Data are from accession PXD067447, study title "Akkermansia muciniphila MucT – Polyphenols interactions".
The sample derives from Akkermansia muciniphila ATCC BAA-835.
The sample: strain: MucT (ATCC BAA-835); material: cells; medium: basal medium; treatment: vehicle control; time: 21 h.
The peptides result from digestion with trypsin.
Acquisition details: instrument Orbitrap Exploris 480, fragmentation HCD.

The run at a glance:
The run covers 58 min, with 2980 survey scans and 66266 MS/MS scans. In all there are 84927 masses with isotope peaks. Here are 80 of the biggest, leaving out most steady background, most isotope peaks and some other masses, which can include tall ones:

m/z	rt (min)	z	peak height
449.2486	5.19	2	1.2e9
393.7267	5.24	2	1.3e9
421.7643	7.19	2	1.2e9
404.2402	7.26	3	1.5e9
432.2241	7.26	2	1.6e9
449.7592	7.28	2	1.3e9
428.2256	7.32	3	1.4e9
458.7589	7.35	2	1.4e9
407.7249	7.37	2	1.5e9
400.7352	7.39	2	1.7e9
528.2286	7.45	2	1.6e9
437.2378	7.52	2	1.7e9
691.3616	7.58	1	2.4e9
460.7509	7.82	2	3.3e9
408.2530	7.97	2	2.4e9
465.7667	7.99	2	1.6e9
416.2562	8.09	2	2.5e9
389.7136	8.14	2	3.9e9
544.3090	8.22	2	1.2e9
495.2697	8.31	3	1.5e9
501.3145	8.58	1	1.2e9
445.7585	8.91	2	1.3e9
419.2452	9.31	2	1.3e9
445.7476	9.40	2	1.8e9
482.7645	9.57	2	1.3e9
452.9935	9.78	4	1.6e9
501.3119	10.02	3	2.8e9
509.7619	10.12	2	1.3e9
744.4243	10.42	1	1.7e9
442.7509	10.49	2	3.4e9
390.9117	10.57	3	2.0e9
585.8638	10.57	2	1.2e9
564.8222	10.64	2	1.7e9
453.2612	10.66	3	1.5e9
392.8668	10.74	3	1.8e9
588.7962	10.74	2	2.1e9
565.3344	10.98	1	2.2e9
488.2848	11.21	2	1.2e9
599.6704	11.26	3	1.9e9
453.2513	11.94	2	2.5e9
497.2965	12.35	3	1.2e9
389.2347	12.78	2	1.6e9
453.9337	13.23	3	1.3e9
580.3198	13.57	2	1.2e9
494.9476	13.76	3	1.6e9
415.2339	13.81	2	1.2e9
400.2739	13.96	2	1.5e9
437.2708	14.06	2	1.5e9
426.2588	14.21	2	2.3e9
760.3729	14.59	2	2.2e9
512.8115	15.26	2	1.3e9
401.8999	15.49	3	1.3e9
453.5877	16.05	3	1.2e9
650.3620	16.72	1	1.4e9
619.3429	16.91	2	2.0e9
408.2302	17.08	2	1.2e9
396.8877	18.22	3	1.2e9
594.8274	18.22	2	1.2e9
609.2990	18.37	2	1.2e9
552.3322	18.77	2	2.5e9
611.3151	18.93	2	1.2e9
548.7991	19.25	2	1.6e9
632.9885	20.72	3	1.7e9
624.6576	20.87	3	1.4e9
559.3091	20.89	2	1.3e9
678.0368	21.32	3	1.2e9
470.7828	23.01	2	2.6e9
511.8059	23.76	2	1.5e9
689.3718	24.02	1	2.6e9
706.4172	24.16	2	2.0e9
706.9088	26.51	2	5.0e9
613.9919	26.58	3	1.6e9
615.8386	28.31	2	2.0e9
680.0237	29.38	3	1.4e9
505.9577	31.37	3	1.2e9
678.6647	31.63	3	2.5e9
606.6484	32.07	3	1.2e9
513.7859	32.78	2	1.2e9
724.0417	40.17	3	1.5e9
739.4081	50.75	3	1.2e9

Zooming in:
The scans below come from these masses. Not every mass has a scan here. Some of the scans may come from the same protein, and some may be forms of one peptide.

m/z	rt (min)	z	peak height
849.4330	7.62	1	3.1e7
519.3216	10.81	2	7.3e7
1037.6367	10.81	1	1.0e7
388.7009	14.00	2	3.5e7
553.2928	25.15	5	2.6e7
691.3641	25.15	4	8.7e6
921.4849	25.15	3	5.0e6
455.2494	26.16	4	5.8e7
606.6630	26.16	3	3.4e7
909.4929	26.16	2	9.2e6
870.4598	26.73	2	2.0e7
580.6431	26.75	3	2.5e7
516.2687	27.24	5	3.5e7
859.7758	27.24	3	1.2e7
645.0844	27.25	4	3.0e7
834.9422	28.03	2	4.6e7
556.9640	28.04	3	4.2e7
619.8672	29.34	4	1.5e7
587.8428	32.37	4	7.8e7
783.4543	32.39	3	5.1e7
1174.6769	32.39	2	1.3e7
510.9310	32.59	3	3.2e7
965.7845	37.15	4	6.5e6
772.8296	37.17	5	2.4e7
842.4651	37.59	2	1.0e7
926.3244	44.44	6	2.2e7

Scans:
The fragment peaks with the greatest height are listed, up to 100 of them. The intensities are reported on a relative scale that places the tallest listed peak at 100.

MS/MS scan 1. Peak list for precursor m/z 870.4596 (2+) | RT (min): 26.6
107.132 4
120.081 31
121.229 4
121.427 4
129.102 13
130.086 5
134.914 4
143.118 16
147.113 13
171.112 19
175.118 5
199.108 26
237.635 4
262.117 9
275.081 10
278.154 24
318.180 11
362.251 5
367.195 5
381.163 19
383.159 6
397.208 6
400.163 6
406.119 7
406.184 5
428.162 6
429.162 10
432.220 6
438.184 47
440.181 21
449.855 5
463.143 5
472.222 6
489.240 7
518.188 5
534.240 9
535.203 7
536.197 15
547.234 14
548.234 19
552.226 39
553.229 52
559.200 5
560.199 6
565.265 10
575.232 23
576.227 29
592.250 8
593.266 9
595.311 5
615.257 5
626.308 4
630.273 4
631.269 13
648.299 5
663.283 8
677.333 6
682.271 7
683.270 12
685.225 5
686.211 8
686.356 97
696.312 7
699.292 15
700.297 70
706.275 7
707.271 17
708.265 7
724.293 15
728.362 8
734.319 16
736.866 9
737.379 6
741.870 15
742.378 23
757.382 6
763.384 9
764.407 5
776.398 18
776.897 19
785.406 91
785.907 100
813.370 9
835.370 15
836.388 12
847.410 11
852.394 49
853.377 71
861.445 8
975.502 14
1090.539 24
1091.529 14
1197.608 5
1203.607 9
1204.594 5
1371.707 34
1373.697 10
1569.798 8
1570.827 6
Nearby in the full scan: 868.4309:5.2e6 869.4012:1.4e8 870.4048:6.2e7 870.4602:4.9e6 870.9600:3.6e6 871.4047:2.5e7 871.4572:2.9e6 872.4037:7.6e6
Peak assignments: {"175.12": "y1", "406.18": "y3", "534.24": "y4", "663.28": "y5", "734.32": "y6", "847.41": "y7", "975.50": "y8", "1090.54": "y9", "1203.61": "y10", "1371.71": "y12", "686.36": "y12++", "736.87": "y13++", "1569.80": "y14", "785.41": "y14++", "171.11": "b2", "728.36": "y13-NH3++", "776.40": "y14-H2O++", "776.90": "y14-NH3++", "143.12": "a2", "861.45": "p-H2O++", "367.20": "int PTPA", "397.21": "int PAID", "785.91": "y14++ 13C"}
Best hit: GIPTPAIDKLAEQGC(+71.04)R, 0.75

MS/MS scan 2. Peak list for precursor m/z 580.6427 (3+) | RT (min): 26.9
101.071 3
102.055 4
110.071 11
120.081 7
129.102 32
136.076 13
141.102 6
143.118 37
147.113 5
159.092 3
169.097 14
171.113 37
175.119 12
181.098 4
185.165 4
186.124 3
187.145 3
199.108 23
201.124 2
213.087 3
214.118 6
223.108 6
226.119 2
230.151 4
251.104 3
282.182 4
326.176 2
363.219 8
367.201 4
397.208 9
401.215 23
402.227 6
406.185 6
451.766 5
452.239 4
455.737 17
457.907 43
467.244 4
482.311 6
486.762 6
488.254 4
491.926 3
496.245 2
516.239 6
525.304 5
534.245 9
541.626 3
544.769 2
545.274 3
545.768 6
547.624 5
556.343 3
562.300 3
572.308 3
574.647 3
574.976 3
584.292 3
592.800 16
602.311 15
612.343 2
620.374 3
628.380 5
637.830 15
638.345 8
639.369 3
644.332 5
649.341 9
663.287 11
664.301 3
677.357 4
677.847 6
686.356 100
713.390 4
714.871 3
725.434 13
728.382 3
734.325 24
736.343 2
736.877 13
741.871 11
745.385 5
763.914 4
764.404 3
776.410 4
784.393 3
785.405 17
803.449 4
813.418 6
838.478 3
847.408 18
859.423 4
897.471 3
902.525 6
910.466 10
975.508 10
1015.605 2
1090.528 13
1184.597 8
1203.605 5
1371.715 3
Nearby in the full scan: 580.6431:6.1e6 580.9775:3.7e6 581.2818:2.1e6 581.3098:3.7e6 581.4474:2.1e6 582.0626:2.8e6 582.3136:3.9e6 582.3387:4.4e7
Peak assignments: {"175.12": "y1", "406.19": "y3", "534.25": "y4", "663.29": "y5", "734.33": "y6", "847.41": "y7", "975.51": "y8", "488.25": "y8++", "1090.53": "y9", "545.77": "y9++", "1203.61": "y10", "602.31": "y10++", "637.83": "y11++", "1371.72": "y12", "686.36": "y12++", "736.88": "y13++", "785.41": "y14++", "171.11": "b2", "677.36": "y12-H2O++", "677.85": "y12-NH3++", "776.41": "y14-H2O++", "143.12": "a2", "141.10": "int PA-CO", "169.10": "int PA", "181.10": "int PT-H2O", "199.11": "int PT", "282.18": "int PAI", "397.21": "int PAID", "525.30": "int PAIDK", "101.07": "Q immonium", "102.06": "E immonium"}
Best hit: GIPTPAIDKLAEQGC(+71.04)R, 0.75

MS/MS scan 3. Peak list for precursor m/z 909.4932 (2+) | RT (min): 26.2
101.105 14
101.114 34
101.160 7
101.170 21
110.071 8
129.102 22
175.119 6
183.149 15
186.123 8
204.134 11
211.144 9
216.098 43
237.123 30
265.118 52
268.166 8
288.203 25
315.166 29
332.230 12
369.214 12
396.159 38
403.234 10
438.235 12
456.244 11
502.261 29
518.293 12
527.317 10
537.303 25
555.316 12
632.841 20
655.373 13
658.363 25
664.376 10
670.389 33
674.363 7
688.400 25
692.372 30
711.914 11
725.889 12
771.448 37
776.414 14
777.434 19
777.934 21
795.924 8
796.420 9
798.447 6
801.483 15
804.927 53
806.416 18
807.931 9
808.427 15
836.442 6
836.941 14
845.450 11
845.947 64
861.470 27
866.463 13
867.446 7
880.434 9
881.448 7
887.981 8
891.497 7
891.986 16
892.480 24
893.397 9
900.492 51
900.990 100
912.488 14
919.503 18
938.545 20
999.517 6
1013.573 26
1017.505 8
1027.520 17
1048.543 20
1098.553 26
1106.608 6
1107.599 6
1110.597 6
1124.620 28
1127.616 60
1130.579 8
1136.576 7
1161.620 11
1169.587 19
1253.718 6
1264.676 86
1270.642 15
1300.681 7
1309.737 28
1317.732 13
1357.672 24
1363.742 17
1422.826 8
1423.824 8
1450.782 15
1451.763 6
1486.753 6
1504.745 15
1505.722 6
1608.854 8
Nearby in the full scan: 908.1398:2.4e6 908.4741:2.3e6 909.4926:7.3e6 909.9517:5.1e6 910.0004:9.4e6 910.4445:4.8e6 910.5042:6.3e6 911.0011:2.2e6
Peak assignments: {"204.13": "y2", "332.23": "y3", "518.29": "y5", "688.40": "y7", "801.48": "y8", "938.55": "y9", "1124.62": "y10", "1309.74": "y12", "655.37": "y12++", "1422.83": "y13", "711.91": "y13++", "777.43": "y14++", "265.12": "b2", "396.16": "b3", "880.43": "b7", "1017.51": "b8", "1130.58": "b9", "1300.68": "b11", "1486.75": "b13", "807.93": "b14++", "836.44": "b15++", "129.10": "y1-H2O", "186.12": "y2-H2O", "670.39": "y7-H2O", "1106.61": "y10-H2O", "1107.60": "y10-NH3", "1169.59": "b10-H2O", "237.12": "a2", "900.49": "p-H2O++", "110.07": "H immonium", "777.93": "y14++ 13C", "808.43": "b14++ 13C", "900.99": "p-H2O++ 13C", "1423.82": "y13 13C"}
Best hit: TYMIGKWHLGLGEKGK, 0.99
Probably co-isolated: SQVFSTAADNQPAVDIR, 2+, precursor 909.95. Ions: y1 175.12, b2 216.10, y2 288.20, b3 315.17, y7 798.45, y8 912.49, y9 1027.52, y10 1098.55, y12 1270.64, y13 1357.67, y14 1504.75

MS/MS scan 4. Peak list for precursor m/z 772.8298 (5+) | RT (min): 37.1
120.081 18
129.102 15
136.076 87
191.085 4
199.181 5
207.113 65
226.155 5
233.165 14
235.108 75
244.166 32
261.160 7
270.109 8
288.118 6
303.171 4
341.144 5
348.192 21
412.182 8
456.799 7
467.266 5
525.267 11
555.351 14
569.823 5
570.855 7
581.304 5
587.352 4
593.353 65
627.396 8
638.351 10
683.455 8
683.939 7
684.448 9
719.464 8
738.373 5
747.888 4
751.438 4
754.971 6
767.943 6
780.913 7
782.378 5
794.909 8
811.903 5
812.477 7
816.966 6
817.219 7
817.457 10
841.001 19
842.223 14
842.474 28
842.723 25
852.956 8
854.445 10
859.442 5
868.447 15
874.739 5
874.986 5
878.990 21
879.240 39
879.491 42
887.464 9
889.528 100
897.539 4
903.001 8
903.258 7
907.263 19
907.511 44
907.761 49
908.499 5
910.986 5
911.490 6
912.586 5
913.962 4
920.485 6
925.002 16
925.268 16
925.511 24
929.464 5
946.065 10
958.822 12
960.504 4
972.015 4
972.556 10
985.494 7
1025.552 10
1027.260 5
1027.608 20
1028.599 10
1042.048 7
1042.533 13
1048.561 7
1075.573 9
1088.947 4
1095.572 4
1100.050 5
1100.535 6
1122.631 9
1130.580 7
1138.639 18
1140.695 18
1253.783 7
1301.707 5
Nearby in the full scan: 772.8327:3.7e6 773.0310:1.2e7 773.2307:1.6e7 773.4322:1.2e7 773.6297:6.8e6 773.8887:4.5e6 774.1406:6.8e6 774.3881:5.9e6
Peak assignments: {"244.17": "y2", "555.35": "y5", "683.46": "y6", "912.59": "y8", "456.80": "y8++", "1027.61": "y9", "1140.70": "y10", "570.86": "y10++", "1253.78": "y11", "627.40": "y11++", "683.94": "y12++", "719.46": "y13++", "754.97": "y14++", "812.48": "y15++", "841.00": "y16++", "889.53": "y17++", "593.35": "y17+++", "946.07": "y18++", "972.56": "y27+++", "1088.95": "y30+++", "1122.63": "y31+++", "235.11": "b2", "348.19": "b3", "782.38": "b7", "985.49": "b17++", "1042.05": "b18++", "129.10": "y1-H2O", "226.16": "y2-H2O", "747.89": "b12-H2O++", "207.11": "a2", "233.17": "int LF-CO", "261.16": "int LF", "270.11": "int PGD", "288.12": "int TGE", "341.14": "int PGDA", "412.18": "int PGDAA", "525.27": "int PGDAAL", "120.08": "F immonium", "136.08": "Y immonium"}
Best hit: YALFTGEYPWRKEGTGILPGDAALIIDTKKPTLPK, 0.99

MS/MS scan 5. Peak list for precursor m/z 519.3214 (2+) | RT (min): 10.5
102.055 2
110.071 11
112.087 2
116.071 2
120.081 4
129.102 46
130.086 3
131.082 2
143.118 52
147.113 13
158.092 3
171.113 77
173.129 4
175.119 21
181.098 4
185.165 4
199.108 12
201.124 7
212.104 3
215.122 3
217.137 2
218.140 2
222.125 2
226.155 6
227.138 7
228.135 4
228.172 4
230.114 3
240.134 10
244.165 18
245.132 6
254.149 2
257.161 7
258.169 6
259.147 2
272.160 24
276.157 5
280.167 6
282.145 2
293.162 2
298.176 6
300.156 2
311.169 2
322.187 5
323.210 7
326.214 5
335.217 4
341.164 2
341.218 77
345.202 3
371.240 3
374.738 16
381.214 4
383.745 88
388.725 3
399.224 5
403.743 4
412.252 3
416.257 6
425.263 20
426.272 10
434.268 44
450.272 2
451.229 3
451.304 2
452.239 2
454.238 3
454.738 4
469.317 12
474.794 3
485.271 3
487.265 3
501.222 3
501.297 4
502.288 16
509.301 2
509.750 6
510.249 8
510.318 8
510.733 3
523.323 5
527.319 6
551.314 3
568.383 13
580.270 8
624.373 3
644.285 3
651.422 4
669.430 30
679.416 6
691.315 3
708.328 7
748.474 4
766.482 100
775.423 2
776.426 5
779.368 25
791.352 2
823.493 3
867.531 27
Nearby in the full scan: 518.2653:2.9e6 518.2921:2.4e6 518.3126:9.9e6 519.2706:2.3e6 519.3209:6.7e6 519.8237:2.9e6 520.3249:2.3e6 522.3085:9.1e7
Peak assignments: {"147.11": "y1", "244.17": "y2", "341.22": "y3", "469.32": "y4", "568.38": "y5", "669.43": "y6", "335.22": "y6++", "766.48": "y7", "383.75": "y7++", "867.53": "y8", "434.27": "y8++", "171.11": "b2", "272.16": "b3", "129.10": "y1-H2O", "130.09": "y1-NH3", "226.16": "y2-H2O", "227.14": "y2-NH3", "323.21": "y3-H2O", "451.30": "y4-H2O", "651.42": "y6-H2O", "326.21": "y6-H2O++", "748.47": "y7-H2O", "374.74": "y7-H2O++", "425.26": "y8-H2O++", "474.79": "y9-H2O++", "254.15": "b3-H2O", "551.31": "b6-H2O", "679.42": "b7-H2O", "143.12": "a2", "510.32": "p-H2O++", "173.13": "int VT-CO", "181.10": "int TP-H2O", "199.11": "int TP", "201.12": "int VT", "228.17": "int VK", "280.17": "int VTP-H2O", "282.15": "int TPT-H2O", "298.18": "int VTP", "300.16": "int TPT", "399.22": "int VTPT", "426.27": "int PTVK", "523.32": "int PTVKP"}
Best hit: AVTPTVKPPK, 0.99

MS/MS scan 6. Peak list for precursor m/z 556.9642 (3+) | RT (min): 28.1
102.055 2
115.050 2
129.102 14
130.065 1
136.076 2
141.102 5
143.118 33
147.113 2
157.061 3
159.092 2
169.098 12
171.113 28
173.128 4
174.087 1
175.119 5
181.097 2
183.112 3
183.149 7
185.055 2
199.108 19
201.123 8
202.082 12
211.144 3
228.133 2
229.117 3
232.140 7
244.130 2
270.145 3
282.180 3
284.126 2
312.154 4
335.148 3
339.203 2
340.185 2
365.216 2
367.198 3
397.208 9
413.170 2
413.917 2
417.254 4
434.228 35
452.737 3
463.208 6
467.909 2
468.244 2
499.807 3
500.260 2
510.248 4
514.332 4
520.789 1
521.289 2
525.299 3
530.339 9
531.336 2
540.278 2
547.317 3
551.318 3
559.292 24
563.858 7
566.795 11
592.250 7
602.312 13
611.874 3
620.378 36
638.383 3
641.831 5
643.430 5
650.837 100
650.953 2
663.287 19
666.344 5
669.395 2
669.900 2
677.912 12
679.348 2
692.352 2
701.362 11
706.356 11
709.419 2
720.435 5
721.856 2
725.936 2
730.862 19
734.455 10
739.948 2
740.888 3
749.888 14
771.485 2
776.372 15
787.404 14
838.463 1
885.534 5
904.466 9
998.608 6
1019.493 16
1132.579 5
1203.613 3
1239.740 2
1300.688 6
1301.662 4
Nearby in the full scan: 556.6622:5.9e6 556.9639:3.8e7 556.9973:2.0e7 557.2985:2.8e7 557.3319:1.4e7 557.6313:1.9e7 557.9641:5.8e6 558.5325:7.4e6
Peak assignments: {"175.12": "y1", "335.15": "y3", "463.21": "y4", "592.25": "y5", "663.29": "y6", "776.37": "y7", "904.47": "y8", "452.74": "y8++", "1019.49": "y9", "510.25": "y9++", "1132.58": "y10", "566.80": "y10++", "1203.61": "y11", "602.31": "y11++", "650.84": "y12++", "701.36": "y13++", "467.91": "y13+++", "749.89": "y14++", "500.26": "y14+++", "171.11": "b2", "641.83": "y12-H2O++", "692.35": "y13-H2O++", "740.89": "y14-H2O++", "143.12": "a2", "141.10": "int PA-CO", "169.10": "int PA", "181.10": "int PT-H2O", "183.15": "int IP-CO", "199.11": "int PT", "201.12": "int ID-CO", "211.14": "int IP", "229.12": "int ID", "244.13": "int DK", "270.15": "int TPA", "282.18": "int PAI", "367.20": "int PTPA", "397.21": "int PAID", "525.30": "int PAIDK", "638.38": "int PAIDKL", "102.06": "E immonium", "468.24": "y13+++ 13C"}
Best hit: GIPTPAIDKLAEQGCR, 0.99
Probably co-isolated: SNLDLKLNQLINKR, 3+, precursor 557.00. Ions: b2 202.08, y3 417.25, y4 530.34, y6 771.49, y8 998.61

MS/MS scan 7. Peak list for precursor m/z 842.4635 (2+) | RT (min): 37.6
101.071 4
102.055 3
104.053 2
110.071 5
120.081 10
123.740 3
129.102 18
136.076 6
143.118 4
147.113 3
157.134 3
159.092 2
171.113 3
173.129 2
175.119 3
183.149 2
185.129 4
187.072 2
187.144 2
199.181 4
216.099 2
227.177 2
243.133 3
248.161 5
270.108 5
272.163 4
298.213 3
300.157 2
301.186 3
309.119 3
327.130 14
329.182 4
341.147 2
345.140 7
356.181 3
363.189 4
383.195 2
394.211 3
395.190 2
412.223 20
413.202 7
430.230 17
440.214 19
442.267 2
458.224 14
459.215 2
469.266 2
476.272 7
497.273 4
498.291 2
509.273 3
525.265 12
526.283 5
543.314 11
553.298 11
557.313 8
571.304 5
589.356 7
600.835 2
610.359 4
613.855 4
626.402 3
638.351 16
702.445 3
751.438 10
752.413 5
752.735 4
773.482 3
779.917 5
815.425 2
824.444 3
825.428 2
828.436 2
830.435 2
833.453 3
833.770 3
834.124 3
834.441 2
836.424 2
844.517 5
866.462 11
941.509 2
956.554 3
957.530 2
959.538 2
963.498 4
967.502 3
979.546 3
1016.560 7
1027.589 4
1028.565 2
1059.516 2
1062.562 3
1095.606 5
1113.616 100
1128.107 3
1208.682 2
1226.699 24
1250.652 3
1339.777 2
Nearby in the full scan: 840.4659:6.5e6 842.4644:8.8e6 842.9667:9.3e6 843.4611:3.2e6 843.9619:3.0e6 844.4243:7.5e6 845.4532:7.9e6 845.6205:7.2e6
Peak assignments: {"147.11": "y1", "248.16": "y2", "363.19": "y3", "476.27": "y4", "589.36": "y5", "702.45": "y6", "773.48": "y7", "844.52": "y8", "959.54": "y9", "1016.56": "y10", "1113.62": "y11", "557.31": "y11++", "1226.70": "y12", "613.86": "y12++", "1339.78": "y13", "187.07": "b2", "345.14": "b4", "458.22": "b5", "571.30": "b6", "129.10": "y1-H2O", "1095.61": "y11-H2O", "1208.68": "y12-H2O", "270.11": "b3-H2O", "327.13": "b4-H2O", "440.21": "b5-H2O", "553.30": "b6-H2O", "102.06": "a1", "430.23": "a5", "543.31": "a6", "833.45": "p-H2O++", "143.12": "int GI-CO", "157.13": "int AL-CO", "171.11": "int GI", "185.13": "int AL", "199.18": "int IL-CO", "216.10": "int GTG", "227.18": "int IL", "272.16": "int TGI", "298.21": "int ALI", "329.18": "int GTGI", "341.15": "int PGDA", "383.20": "int LPGD", "525.27": "int PGDAAL"}
Best hit: EGTGILPGDAALIIDTK, 0.99

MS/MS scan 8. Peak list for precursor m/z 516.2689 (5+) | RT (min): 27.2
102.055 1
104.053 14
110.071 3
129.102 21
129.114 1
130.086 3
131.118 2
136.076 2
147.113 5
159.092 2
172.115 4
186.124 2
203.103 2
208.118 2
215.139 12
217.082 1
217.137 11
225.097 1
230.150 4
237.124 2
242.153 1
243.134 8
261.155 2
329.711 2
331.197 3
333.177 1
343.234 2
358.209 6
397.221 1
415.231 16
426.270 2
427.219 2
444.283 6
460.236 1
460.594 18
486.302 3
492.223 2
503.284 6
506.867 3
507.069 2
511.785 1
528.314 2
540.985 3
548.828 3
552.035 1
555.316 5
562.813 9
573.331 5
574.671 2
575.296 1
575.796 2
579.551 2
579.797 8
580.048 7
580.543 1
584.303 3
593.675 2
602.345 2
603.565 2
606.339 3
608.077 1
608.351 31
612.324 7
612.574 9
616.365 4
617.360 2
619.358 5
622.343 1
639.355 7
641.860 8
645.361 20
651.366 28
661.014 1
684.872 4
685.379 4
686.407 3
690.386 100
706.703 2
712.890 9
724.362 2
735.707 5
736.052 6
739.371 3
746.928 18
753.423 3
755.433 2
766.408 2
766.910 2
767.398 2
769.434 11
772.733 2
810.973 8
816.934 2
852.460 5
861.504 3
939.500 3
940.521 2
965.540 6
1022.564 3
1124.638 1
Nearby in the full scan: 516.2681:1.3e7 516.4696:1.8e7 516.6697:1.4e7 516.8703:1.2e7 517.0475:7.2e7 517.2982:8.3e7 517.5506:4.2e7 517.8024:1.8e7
Peak assignments: {"147.11": "y1", "333.18": "y3", "503.28": "y5", "616.37": "y6", "753.42": "y7", "939.50": "y8", "1124.64": "y10", "562.81": "y10++", "619.36": "y11++", "684.87": "y12++", "766.41": "y13++", "816.93": "y14++", "661.01": "y17+++", "706.70": "y18+++", "735.71": "y19+++", "129.10": "y1-H2O", "130.09": "y1-NH3", "217.14": "a2", "102.06": "E immonium", "104.05": "M immonium", "110.07": "H immonium", "136.08": "Y immonium", "159.09": "W immonium", "685.38": "y12++ 13C", "766.91": "y13++ 13C"}
Best hit: MLQSHGYKTYMIGKWHLGLGEK, 0.90
Probably co-isolated: IETTKIPADRIGELIGPGGK, 4+, precursor 517.05. Ions: b2 243.13, y3 261.16, y4 358.21, y5 415.23, y6 528.31, b6 686.41

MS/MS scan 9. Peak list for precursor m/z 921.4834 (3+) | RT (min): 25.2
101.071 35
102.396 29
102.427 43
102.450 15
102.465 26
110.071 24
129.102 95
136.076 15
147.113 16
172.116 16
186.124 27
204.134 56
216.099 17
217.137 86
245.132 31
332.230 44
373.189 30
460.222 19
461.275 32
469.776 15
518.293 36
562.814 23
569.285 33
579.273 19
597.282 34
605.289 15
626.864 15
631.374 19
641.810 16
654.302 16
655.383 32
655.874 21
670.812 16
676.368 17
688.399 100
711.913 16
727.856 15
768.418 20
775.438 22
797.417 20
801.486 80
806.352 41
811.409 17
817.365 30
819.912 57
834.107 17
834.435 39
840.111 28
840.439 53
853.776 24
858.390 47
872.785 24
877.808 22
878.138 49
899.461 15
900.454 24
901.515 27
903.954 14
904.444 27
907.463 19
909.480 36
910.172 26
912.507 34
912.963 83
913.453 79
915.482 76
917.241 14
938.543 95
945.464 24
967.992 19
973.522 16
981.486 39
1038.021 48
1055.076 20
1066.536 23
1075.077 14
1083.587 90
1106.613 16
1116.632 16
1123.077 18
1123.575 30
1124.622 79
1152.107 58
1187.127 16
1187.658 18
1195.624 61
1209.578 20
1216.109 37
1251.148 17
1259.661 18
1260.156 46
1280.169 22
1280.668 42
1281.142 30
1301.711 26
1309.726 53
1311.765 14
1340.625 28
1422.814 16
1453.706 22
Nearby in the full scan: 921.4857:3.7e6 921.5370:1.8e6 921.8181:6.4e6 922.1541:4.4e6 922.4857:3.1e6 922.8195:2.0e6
Compared with scan 8, this peptide measures about 185.12 Da heavier. The peaks in common include scan 8's y1. Moved by the same mass: that scan's y3 to 518.29 (y5 here), y5 to 688.40 (y7 here), y6 to 801.49 (y8 here), y7 to 938.54 (y9 here), y8 to 1124.62 (y10 here).
Peak assignments: {"147.11": "y1", "204.13": "y2", "332.23": "y3", "461.28": "y4", "518.29": "y5", "631.37": "y6", "688.40": "y7", "801.49": "y8", "938.54": "y9", "469.78": "y9++", "1124.62": "y10", "562.81": "y10++", "626.86": "y11++", "1309.73": "y12", "655.38": "y12++", "1422.81": "y13", "711.91": "y13++", "909.48": "y16++", "1055.08": "y18++", "1083.59": "y19++", "1152.11": "y20++", "1195.62": "y21++", "797.42": "y21+++", "1259.66": "y22++", "840.11": "y22+++", "877.81": "y23+++", "245.13": "b2", "373.19": "b3", "460.22": "b4", "597.28": "b5", "654.30": "b6", "817.37": "b7", "945.46": "b8", "1209.58": "b10", "605.29": "b10++", "1340.63": "b11", "670.81": "b11++", "1453.71": "b12", "819.91": "b14++", "912.96": "b15++", "981.49": "b16++", "1038.02": "b17++", "1066.54": "b18++", "1123.08": "b19++", "1216.11": "b21++", "1280.17": "b22++", "129.10": "y1-H2O", "186.12": "y2-H2O", "1106.61": "y10-H2O", "768.42": "y14-H2O++", "1075.08": "y19-NH3++", "1187.13": "y21-NH3++", "1251.15": "y22-NH3++", "579.27": "b5-H2O", "811.41": "b14-NH3++", "903.95": "b15-H2O++", "904.44": "b15-NH3++", "217.14": "a2", "569.29": "a5", "915.48": "p-H2O+++", "216.10": "int QS", "101.07": "Q immonium", "110.07": "H immonium", "136.08": "Y immonium", "840.44": "y22+++ 13C", "878.14": "y23+++ 13C", "1123.58": "b19++ 13C", "1260.16": "y22++ 13C", "1280.67": "b22++ 13C"}
Best hit: MLQSHGYKTYMIGKWHLGLGEKGK, 0.99
Probably co-isolated: GTVLAVNASKGTVIVEGAR, 2+, precursor 921.53. Ions: y9 901.52, y11 1116.63, y13 1301.71, b14 1311.77

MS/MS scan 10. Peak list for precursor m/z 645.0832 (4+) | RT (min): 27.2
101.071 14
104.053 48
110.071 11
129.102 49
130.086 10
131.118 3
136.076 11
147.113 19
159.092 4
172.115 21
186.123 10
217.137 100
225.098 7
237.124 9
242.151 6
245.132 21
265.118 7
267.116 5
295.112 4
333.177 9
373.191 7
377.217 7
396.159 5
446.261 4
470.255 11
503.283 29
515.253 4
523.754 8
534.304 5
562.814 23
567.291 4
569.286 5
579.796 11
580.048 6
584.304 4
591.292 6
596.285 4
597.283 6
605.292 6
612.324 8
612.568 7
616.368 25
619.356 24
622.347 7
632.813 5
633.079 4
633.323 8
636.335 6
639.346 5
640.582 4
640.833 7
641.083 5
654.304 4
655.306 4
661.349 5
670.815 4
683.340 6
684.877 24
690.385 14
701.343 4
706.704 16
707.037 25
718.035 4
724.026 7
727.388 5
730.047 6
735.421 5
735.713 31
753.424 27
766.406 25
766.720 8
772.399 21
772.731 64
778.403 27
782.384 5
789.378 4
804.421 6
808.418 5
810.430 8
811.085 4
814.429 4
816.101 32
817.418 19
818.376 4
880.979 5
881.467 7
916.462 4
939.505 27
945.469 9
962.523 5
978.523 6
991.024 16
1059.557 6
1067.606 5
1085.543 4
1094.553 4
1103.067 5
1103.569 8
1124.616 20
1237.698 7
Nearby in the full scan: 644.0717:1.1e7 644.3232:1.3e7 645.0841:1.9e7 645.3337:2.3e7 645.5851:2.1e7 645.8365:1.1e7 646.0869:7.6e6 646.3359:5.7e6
The same neutral mass as scan 8, in a different charge state and at about the same time. Recurring here: scan 8's y8, y10, y10++, y11++, y12++, y13++, y18+++ and y19+++.
Peak assignments: {"147.11": "y1", "333.18": "y3", "446.26": "y4", "503.28": "y5", "616.37": "y6", "753.42": "y7", "377.22": "y7++", "939.51": "y8", "470.26": "y8++", "1067.61": "y9", "534.30": "y9++", "1124.62": "y10", "562.81": "y10++", "1237.70": "y11", "619.36": "y11++", "684.88": "y12++", "766.41": "y13++", "880.98": "y15++", "962.52": "y16++", "991.02": "y17++", "1059.56": "y18++", "706.70": "y18+++", "1103.07": "y19++", "735.71": "y19+++", "778.40": "y20+++", "816.10": "y21+++", "612.32": "y21++++", "245.13": "b2", "373.19": "b3", "597.28": "b5", "654.30": "b6", "945.47": "b8", "523.75": "b9++", "605.29": "b10++", "670.82": "b11++", "129.10": "y1-H2O", "130.09": "y1-NH3", "735.42": "y7-H2O", "808.42": "y14-NH3++", "1094.55": "y19-NH3++", "596.29": "b10-H2O++", "217.14": "a2", "569.29": "a5", "640.58": "p-H2O++++", "640.83": "p-NH3++++", "186.12": "int GK", "225.10": "int SH", "237.12": "int TY-CO", "242.15": "int LQ", "265.12": "int TY", "267.12": "int YM-CO", "295.11": "int YM", "396.16": "int TYM", "101.07": "Q immonium", "104.05": "M immonium", "110.07": "H immonium", "136.08": "Y immonium", "159.09": "W immonium", "641.08": "p-NH3++++ 13C", "707.04": "y18+++ 13C", "1103.57": "y19++ 13C"}
Best hit: MLQSHGYKTYMIGKWHLGLGEK, 0.99

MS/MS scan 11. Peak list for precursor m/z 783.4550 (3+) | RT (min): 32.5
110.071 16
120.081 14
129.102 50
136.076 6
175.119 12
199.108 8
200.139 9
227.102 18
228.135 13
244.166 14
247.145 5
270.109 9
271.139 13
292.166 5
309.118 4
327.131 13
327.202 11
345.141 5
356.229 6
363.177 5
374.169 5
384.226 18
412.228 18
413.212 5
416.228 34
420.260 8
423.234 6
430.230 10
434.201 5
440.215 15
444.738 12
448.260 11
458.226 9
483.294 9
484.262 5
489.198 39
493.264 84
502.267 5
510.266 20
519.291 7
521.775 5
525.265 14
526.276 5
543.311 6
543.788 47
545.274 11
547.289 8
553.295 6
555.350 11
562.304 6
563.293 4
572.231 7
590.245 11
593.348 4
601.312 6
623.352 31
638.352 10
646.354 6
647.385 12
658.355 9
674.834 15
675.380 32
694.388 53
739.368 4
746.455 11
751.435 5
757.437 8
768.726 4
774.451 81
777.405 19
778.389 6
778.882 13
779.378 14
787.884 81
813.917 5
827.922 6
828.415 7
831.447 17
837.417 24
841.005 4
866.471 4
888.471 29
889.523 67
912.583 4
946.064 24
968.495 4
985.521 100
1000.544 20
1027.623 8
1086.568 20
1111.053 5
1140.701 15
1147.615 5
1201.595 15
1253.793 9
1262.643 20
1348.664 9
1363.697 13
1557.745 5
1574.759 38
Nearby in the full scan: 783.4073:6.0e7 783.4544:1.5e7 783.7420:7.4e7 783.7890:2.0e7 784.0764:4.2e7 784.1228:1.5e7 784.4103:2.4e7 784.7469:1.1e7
Relative to scan 7, this peptide measures about 664.43 Da heavier. The peaks in common include scan 7's b4 and b5. Moved by the same mass, divided by the ion's charge: that scan's y2 to 912.58 (y8 here), y3 to 1027.62 (y9 here), y4 to 1140.70 (y10 here), y5 to 1253.79 (y11 here), y11++ to 889.52 (y17++ here).
Peak assignments: {"244.17": "y2", "555.35": "y5", "912.58": "y8", "1027.62": "y9", "1140.70": "y10", "1253.79": "y11", "841.01": "y16++", "889.52": "y17++", "946.06": "y18++", "345.14": "b4", "458.23": "b5", "129.10": "y1-H2O", "746.46": "y14-NH3++", "270.11": "b3-H2O", "327.13": "b4-H2O", "440.22": "b5-H2O", "553.30": "b6-H2O", "430.23": "a5"}
Best hit: EGTGILPGDAALIIDTKKPTLPK, 0.90
Probably co-isolated: KYGVNIVPEFDTPGHALSFTR, 3+, precursor 783.41. Ions: y1 175.12, b2 292.17, y3 423.23, b4 448.26, y4 510.27, y5 623.35, b6 675.38, y6 694.39, b7 774.45, y7 831.45, y8 888.47, y9 985.52, b9 1000.54, y10 1086.57, b10 1147.62, y11 1201.60, b11 1262.64, y12 1348.66, b12 1363.70, y14 1574.76

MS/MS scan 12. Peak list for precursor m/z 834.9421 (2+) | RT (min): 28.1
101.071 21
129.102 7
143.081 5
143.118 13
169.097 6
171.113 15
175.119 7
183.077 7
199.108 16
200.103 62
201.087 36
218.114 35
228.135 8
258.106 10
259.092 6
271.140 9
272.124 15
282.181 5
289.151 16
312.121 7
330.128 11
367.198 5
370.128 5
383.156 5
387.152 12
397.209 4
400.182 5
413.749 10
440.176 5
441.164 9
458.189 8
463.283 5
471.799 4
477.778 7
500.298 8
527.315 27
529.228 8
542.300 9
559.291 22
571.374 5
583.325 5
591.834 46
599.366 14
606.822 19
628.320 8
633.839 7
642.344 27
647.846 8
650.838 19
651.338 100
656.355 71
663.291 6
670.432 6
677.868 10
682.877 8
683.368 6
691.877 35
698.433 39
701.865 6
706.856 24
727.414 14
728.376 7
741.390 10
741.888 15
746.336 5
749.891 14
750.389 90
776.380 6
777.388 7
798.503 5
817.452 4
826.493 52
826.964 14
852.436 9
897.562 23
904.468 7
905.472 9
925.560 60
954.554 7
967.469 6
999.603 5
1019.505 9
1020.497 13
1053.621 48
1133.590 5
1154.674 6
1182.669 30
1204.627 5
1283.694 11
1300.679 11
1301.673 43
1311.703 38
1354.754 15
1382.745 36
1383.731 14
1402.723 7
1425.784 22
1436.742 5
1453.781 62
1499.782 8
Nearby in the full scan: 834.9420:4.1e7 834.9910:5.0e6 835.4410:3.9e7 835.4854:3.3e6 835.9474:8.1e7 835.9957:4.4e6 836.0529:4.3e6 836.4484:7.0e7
Same neutral mass as scan 6, at another charge and at about the same time. Shared peaks include scan 6's b2, y1, y6, y7, y8, y9, y12++ and y14++.
Peak assignments: {"175.12": "y1", "663.29": "y6", "776.38": "y7", "904.47": "y8", "1019.51": "y9", "1300.68": "y12", "650.84": "y12++", "749.89": "y14++", "171.11": "b2", "1383.73": "y13-H2O", "143.12": "a2", "101.07": "Q immonium"}
Best hit: GIPTPAIDKLAEQGCR, 0.90

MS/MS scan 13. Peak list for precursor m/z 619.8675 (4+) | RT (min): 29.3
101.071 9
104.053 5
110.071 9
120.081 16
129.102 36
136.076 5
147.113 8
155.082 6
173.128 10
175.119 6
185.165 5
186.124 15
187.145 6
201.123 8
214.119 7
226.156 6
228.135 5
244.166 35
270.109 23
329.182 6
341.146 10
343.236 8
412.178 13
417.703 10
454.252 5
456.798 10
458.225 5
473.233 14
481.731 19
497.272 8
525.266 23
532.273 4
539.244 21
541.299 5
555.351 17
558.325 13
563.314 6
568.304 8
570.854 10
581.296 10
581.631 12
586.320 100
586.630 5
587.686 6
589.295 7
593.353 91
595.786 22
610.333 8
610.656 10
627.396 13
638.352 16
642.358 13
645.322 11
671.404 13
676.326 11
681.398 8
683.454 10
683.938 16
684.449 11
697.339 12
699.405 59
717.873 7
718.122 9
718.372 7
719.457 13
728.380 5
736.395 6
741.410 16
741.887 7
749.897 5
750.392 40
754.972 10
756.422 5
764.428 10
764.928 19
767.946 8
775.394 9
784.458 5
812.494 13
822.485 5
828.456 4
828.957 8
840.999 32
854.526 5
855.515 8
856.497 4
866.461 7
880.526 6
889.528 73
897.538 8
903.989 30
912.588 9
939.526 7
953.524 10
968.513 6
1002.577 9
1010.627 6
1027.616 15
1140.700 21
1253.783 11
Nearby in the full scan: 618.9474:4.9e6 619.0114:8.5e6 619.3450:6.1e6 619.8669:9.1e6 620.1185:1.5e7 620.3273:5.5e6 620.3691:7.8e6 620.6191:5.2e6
Relative to scan 11, the neutral mass is about 128.10 Da heavier. The peaks in common include that scan's y2, y5, y8, y9, y10, y11, y16++ and y17++. Moved by the same mass: that scan's b4 to 473.23 (b5 here), b5 to 586.32 (b6 here).
Peak assignments: {"147.11": "y1", "244.17": "y2", "555.35": "y5", "912.59": "y8", "456.80": "y8++", "1027.62": "y9", "1140.70": "y10", "570.85": "y10++", "1253.78": "y11", "627.40": "y11++", "683.94": "y12++", "719.46": "y13++", "754.97": "y14++", "812.49": "y15++", "841.00": "y16++", "889.53": "y17++", "593.35": "y17+++", "473.23": "b5", "586.32": "b6", "699.41": "b7", "968.51": "b10", "129.10": "y1-H2O", "226.16": "y2-H2O", "880.53": "y17-H2O++", "568.30": "b6-H2O", "681.40": "b7-H2O", "558.33": "a6", "155.08": "int PG", "270.11": "int PGD", "329.18": "int GTGI", "341.15": "int PGDA", "525.27": "int PGDAAL"}
Best hit: KEGTGILPGDAALIIDTKKPTLPK, 0.99
Probably co-isolated: MKQPLGTLLVVSGPSGSGK, 3+, precursor 619.35. Ions: y6 532.27, y7 589.30, y8 676.33, y9 775.39

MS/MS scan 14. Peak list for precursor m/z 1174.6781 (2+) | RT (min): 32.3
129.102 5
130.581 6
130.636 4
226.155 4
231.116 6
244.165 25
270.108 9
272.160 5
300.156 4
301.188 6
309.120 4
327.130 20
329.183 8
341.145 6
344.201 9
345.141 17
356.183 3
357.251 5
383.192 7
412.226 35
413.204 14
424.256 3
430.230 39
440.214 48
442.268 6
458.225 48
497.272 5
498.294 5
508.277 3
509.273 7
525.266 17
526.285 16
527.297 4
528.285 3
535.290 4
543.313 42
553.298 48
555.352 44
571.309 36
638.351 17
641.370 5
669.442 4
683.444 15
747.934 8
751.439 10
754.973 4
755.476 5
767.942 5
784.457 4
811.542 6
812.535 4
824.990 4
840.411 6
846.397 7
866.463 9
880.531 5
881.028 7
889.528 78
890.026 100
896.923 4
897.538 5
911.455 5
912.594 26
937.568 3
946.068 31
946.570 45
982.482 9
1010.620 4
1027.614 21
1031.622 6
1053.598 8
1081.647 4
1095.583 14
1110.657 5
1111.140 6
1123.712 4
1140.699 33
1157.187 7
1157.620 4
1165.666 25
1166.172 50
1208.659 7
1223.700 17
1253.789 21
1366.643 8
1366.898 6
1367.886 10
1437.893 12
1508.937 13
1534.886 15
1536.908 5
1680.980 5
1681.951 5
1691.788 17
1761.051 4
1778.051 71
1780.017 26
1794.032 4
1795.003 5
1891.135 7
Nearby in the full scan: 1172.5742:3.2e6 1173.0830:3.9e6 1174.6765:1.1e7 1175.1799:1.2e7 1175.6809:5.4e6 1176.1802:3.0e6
Same neutral mass as scan 11, at another charge and at about the same time. The peaks in common include that scan's y2, y5, y8, y9, y10, y11, y17++ and y18++.
Peak assignments: {"244.17": "y2", "357.25": "y3", "555.35": "y5", "683.44": "y6", "811.54": "y7", "912.59": "y8", "1027.61": "y9", "1140.70": "y10", "1253.79": "y11", "1437.89": "y13", "1508.94": "y14", "754.97": "y14++", "1680.98": "y16", "1778.05": "y17", "889.53": "y17++", "1891.14": "y18", "946.07": "y18++", "1081.65": "y21++", "345.14": "b4", "458.23": "b5", "571.31": "b6", "840.41": "b9", "911.46": "b10", "982.48": "b11", "1095.58": "b12", "1208.66": "b13", "1794.03": "b18", "129.10": "y1-H2O", "226.16": "y2-H2O", "880.53": "y17-H2O++", "881.03": "y17-NH3++", "937.57": "y18-NH3++", "270.11": "b3-H2O", "327.13": "b4-H2O", "440.21": "b5-H2O", "553.30": "b6-H2O", "430.23": "a5", "543.31": "a6", "1165.67": "p-H2O++", "1166.17": "p-NH3++", "272.16": "int TGI", "329.18": "int GTGI", "341.15": "int PGDA", "383.19": "int LPGD", "525.27": "int PGDAAL", "755.48": "y14++ 13C", "890.03": "y17++ 13C", "946.57": "y18++ 13C"}
Best hit: EGTGILPGDAALIIDTKKPTLPK, 0.99

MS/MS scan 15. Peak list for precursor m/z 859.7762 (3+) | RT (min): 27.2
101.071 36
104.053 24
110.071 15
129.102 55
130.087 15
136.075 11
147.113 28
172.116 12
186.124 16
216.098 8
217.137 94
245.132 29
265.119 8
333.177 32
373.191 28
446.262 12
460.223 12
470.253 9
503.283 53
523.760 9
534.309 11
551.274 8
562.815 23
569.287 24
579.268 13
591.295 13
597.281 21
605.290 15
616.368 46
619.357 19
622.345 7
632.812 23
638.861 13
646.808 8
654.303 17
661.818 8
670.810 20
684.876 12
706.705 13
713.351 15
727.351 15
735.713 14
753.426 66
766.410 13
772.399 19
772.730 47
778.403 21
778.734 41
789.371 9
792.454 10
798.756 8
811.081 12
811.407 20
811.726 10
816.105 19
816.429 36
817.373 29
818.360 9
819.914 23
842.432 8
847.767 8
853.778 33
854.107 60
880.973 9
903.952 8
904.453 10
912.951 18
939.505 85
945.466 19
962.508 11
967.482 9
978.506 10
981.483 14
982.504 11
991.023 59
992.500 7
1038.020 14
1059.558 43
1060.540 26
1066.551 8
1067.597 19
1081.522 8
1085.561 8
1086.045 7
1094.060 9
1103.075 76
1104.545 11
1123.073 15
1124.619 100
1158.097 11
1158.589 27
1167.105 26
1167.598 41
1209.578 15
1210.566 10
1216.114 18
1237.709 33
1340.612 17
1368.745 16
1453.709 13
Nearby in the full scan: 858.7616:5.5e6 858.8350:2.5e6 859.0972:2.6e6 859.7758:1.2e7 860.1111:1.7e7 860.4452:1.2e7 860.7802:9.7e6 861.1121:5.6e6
The same neutral mass as scan 8, in a different charge state and at about the same time. The peaks in common include scan 8's y7, y8, y10, y10++, y11++, y12++, y13++ and y19+++.
Peak assignments: {"147.11": "y1", "333.18": "y3", "446.26": "y4", "503.28": "y5", "616.37": "y6", "753.43": "y7", "939.51": "y8", "470.25": "y8++", "1067.60": "y9", "534.31": "y9++", "1124.62": "y10", "562.82": "y10++", "1237.71": "y11", "619.36": "y11++", "1368.75": "y12", "684.88": "y12++", "766.41": "y13++", "880.97": "y15++", "962.51": "y16++", "991.02": "y17++", "1059.56": "y18++", "1103.08": "y19++", "735.71": "y19+++", "1167.11": "y20++", "778.40": "y20+++", "245.13": "b2", "373.19": "b3", "460.22": "b4", "597.28": "b5", "654.30": "b6", "817.37": "b7", "945.47": "b8", "523.76": "b9++", "1209.58": "b10", "605.29": "b10++", "1340.61": "b11", "670.81": "b11++", "1453.71": "b12", "727.35": "b12++", "819.91": "b14++", "912.95": "b15++", "981.48": "b16++", "1038.02": "b17++", "1123.07": "b19++", "1216.11": "b21++", "129.10": "y1-H2O", "130.09": "y1-NH3", "982.50": "y17-NH3++", "1094.06": "y19-H2O++", "1158.10": "y20-H2O++", "1158.59": "y20-NH3++", "579.27": "b5-H2O", "811.41": "b14-NH3++", "903.95": "b15-H2O++", "217.14": "a2", "569.29": "a5", "789.37": "a7", "853.78": "p-H2O+++", "854.11": "p-NH3+++", "186.12": "int GK", "216.10": "int QS", "265.12": "int TY", "101.07": "Q immonium", "104.05": "M immonium", "110.07": "H immonium", "136.08": "Y immonium", "778.73": "y20+++ 13C", "904.45": "b15-H2O++ 13C", "1167.60": "y20++ 13C"}
Best hit: MLQSHGYKTYMIGKWHLGLGEK, 0.99

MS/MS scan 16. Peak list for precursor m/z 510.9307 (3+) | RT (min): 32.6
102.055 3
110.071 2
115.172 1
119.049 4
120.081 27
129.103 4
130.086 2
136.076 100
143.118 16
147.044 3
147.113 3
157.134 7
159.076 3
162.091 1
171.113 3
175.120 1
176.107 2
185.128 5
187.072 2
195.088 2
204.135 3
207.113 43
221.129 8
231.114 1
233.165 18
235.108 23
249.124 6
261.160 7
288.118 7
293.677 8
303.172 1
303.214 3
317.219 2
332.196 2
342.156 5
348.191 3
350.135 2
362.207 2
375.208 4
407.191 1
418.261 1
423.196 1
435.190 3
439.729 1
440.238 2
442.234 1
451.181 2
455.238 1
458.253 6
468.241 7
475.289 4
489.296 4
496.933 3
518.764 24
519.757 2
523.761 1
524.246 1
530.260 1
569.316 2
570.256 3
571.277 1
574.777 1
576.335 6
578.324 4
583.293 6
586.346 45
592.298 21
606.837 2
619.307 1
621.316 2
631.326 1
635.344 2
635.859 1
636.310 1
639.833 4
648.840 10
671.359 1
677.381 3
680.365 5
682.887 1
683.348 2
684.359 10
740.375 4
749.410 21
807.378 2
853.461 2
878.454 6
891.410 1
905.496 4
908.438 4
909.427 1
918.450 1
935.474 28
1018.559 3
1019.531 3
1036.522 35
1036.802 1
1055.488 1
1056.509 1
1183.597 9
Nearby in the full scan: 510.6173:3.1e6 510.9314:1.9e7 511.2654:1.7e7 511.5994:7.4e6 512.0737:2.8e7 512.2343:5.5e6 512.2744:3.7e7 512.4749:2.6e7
Peak assignments: {"147.11": "y1", "303.21": "y2", "489.30": "y3", "586.35": "y4", "293.68": "y4++", "749.41": "y5", "375.21": "y5++", "878.45": "y6", "439.73": "y6++", "935.47": "y7", "468.24": "y7++", "1036.52": "y8", "518.76": "y8++", "1183.60": "y9", "592.30": "y9++", "648.84": "y10++", "684.36": "y11++", "235.11": "b2", "348.19": "b3", "129.10": "y1-H2O", "130.09": "y1-NH3", "569.32": "y4-NH3", "918.45": "y7-NH3", "583.29": "y9-H2O++", "639.83": "y10-H2O++", "207.11": "a2", "157.13": "int AL-CO", "159.08": "int TG", "185.13": "int AL", "187.07": "int GE", "221.13": "int FT-CO", "231.11": "int FT-H2O", "233.17": "int LF-CO", "249.12": "int FT", "261.16": "int LF", "288.12": "int TGE", "332.20": "int ALF", "350.14": "int GEY", "362.21": "int LFT", "435.19": "int FTGE", "440.24": "int PWR", "451.18": "int TGEY", "102.06": "E immonium", "120.08": "F immonium", "136.08": "Y immonium"}
Best hit: YALFTGEYPWRK, 0.99
Probably co-isolated: GLFGHIDITTGTLGK, 3+, precursor 510.62. Ions: b2 171.11, y2 204.14, y3 317.22, y5 475.29, y6 576.34, y7 677.38, b7 740.38, b8 853.46, y9 905.50

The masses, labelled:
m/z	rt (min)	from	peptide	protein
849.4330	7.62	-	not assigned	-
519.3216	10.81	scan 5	AVTPTVKPPK	Sulfatase (B2ULS2)
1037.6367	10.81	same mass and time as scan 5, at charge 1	AVTPTVKPPK	Sulfatase (B2ULS2)
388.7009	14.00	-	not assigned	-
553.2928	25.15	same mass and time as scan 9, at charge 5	MLQSHGYKTYMIGKWHLGLGEKGK	Sulfatase (B2ULS2)
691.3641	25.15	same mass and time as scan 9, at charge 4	MLQSHGYKTYMIGKWHLGLGEKGK	Sulfatase (B2ULS2)
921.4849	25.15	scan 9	MLQSHGYKTYMIGKWHLGLGEKGK	Sulfatase (B2ULS2)
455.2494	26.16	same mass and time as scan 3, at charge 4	TYMIGKWHLGLGEKGK	Sulfatase (B2ULS2)
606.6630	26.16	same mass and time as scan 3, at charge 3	TYMIGKWHLGLGEKGK	Sulfatase (B2ULS2)
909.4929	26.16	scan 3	TYMIGKWHLGLGEKGK	Sulfatase (B2ULS2)
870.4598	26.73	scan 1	GIPTPAIDKLAEQGC(+71.04)R (uncertain)	Sulfatase (B2ULS2), if the peptide is right
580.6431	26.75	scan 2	GIPTPAIDKLAEQGC(+71.04)R (uncertain)	Sulfatase (B2ULS2), if the peptide is right
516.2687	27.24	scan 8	MLQSHGYKTYMIGKWHLGLGEK	Sulfatase (B2ULS2)
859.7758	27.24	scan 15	MLQSHGYKTYMIGKWHLGLGEK	Sulfatase (B2ULS2)
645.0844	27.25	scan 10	MLQSHGYKTYMIGKWHLGLGEK	Sulfatase (B2ULS2)
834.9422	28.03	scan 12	GIPTPAIDKLAEQGCR	Sulfatase (B2ULS2)
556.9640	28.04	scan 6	GIPTPAIDKLAEQGCR	Sulfatase (B2ULS2)
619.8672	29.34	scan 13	KEGTGILPGDAALIIDTKKPTLPK	Sulfatase (B2ULS2)
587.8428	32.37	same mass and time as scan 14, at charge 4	EGTGILPGDAALIIDTKKPTLPK	Sulfatase (B2ULS2)
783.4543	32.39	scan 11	EGTGILPGDAALIIDTKKPTLPK	Sulfatase (B2ULS2)
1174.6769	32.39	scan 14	EGTGILPGDAALIIDTKKPTLPK	Sulfatase (B2ULS2)
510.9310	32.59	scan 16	YALFTGEYPWRK	Sulfatase (B2ULS2)
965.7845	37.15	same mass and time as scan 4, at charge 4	YALFTGEYPWRKEGTGILPGDAALIIDTKKPTLPK	Sulfatase (B2ULS2)
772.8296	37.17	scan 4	YALFTGEYPWRKEGTGILPGDAALIIDTKKPTLPK	Sulfatase (B2ULS2)
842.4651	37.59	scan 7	EGTGILPGDAALIIDTK	Sulfatase (B2ULS2)
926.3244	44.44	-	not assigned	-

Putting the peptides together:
- Scans 3, 4, 5, 6, 7, 8, 9, 10, 11, 12, 13, 14, 15 and 16: 10 peptides of Sulfatase (Amuc_0121, B2ULS2). These scans cover residues 21-30, 52-67 and 83-141 of its 526 residues. Scans 1 and 2 may belong here too.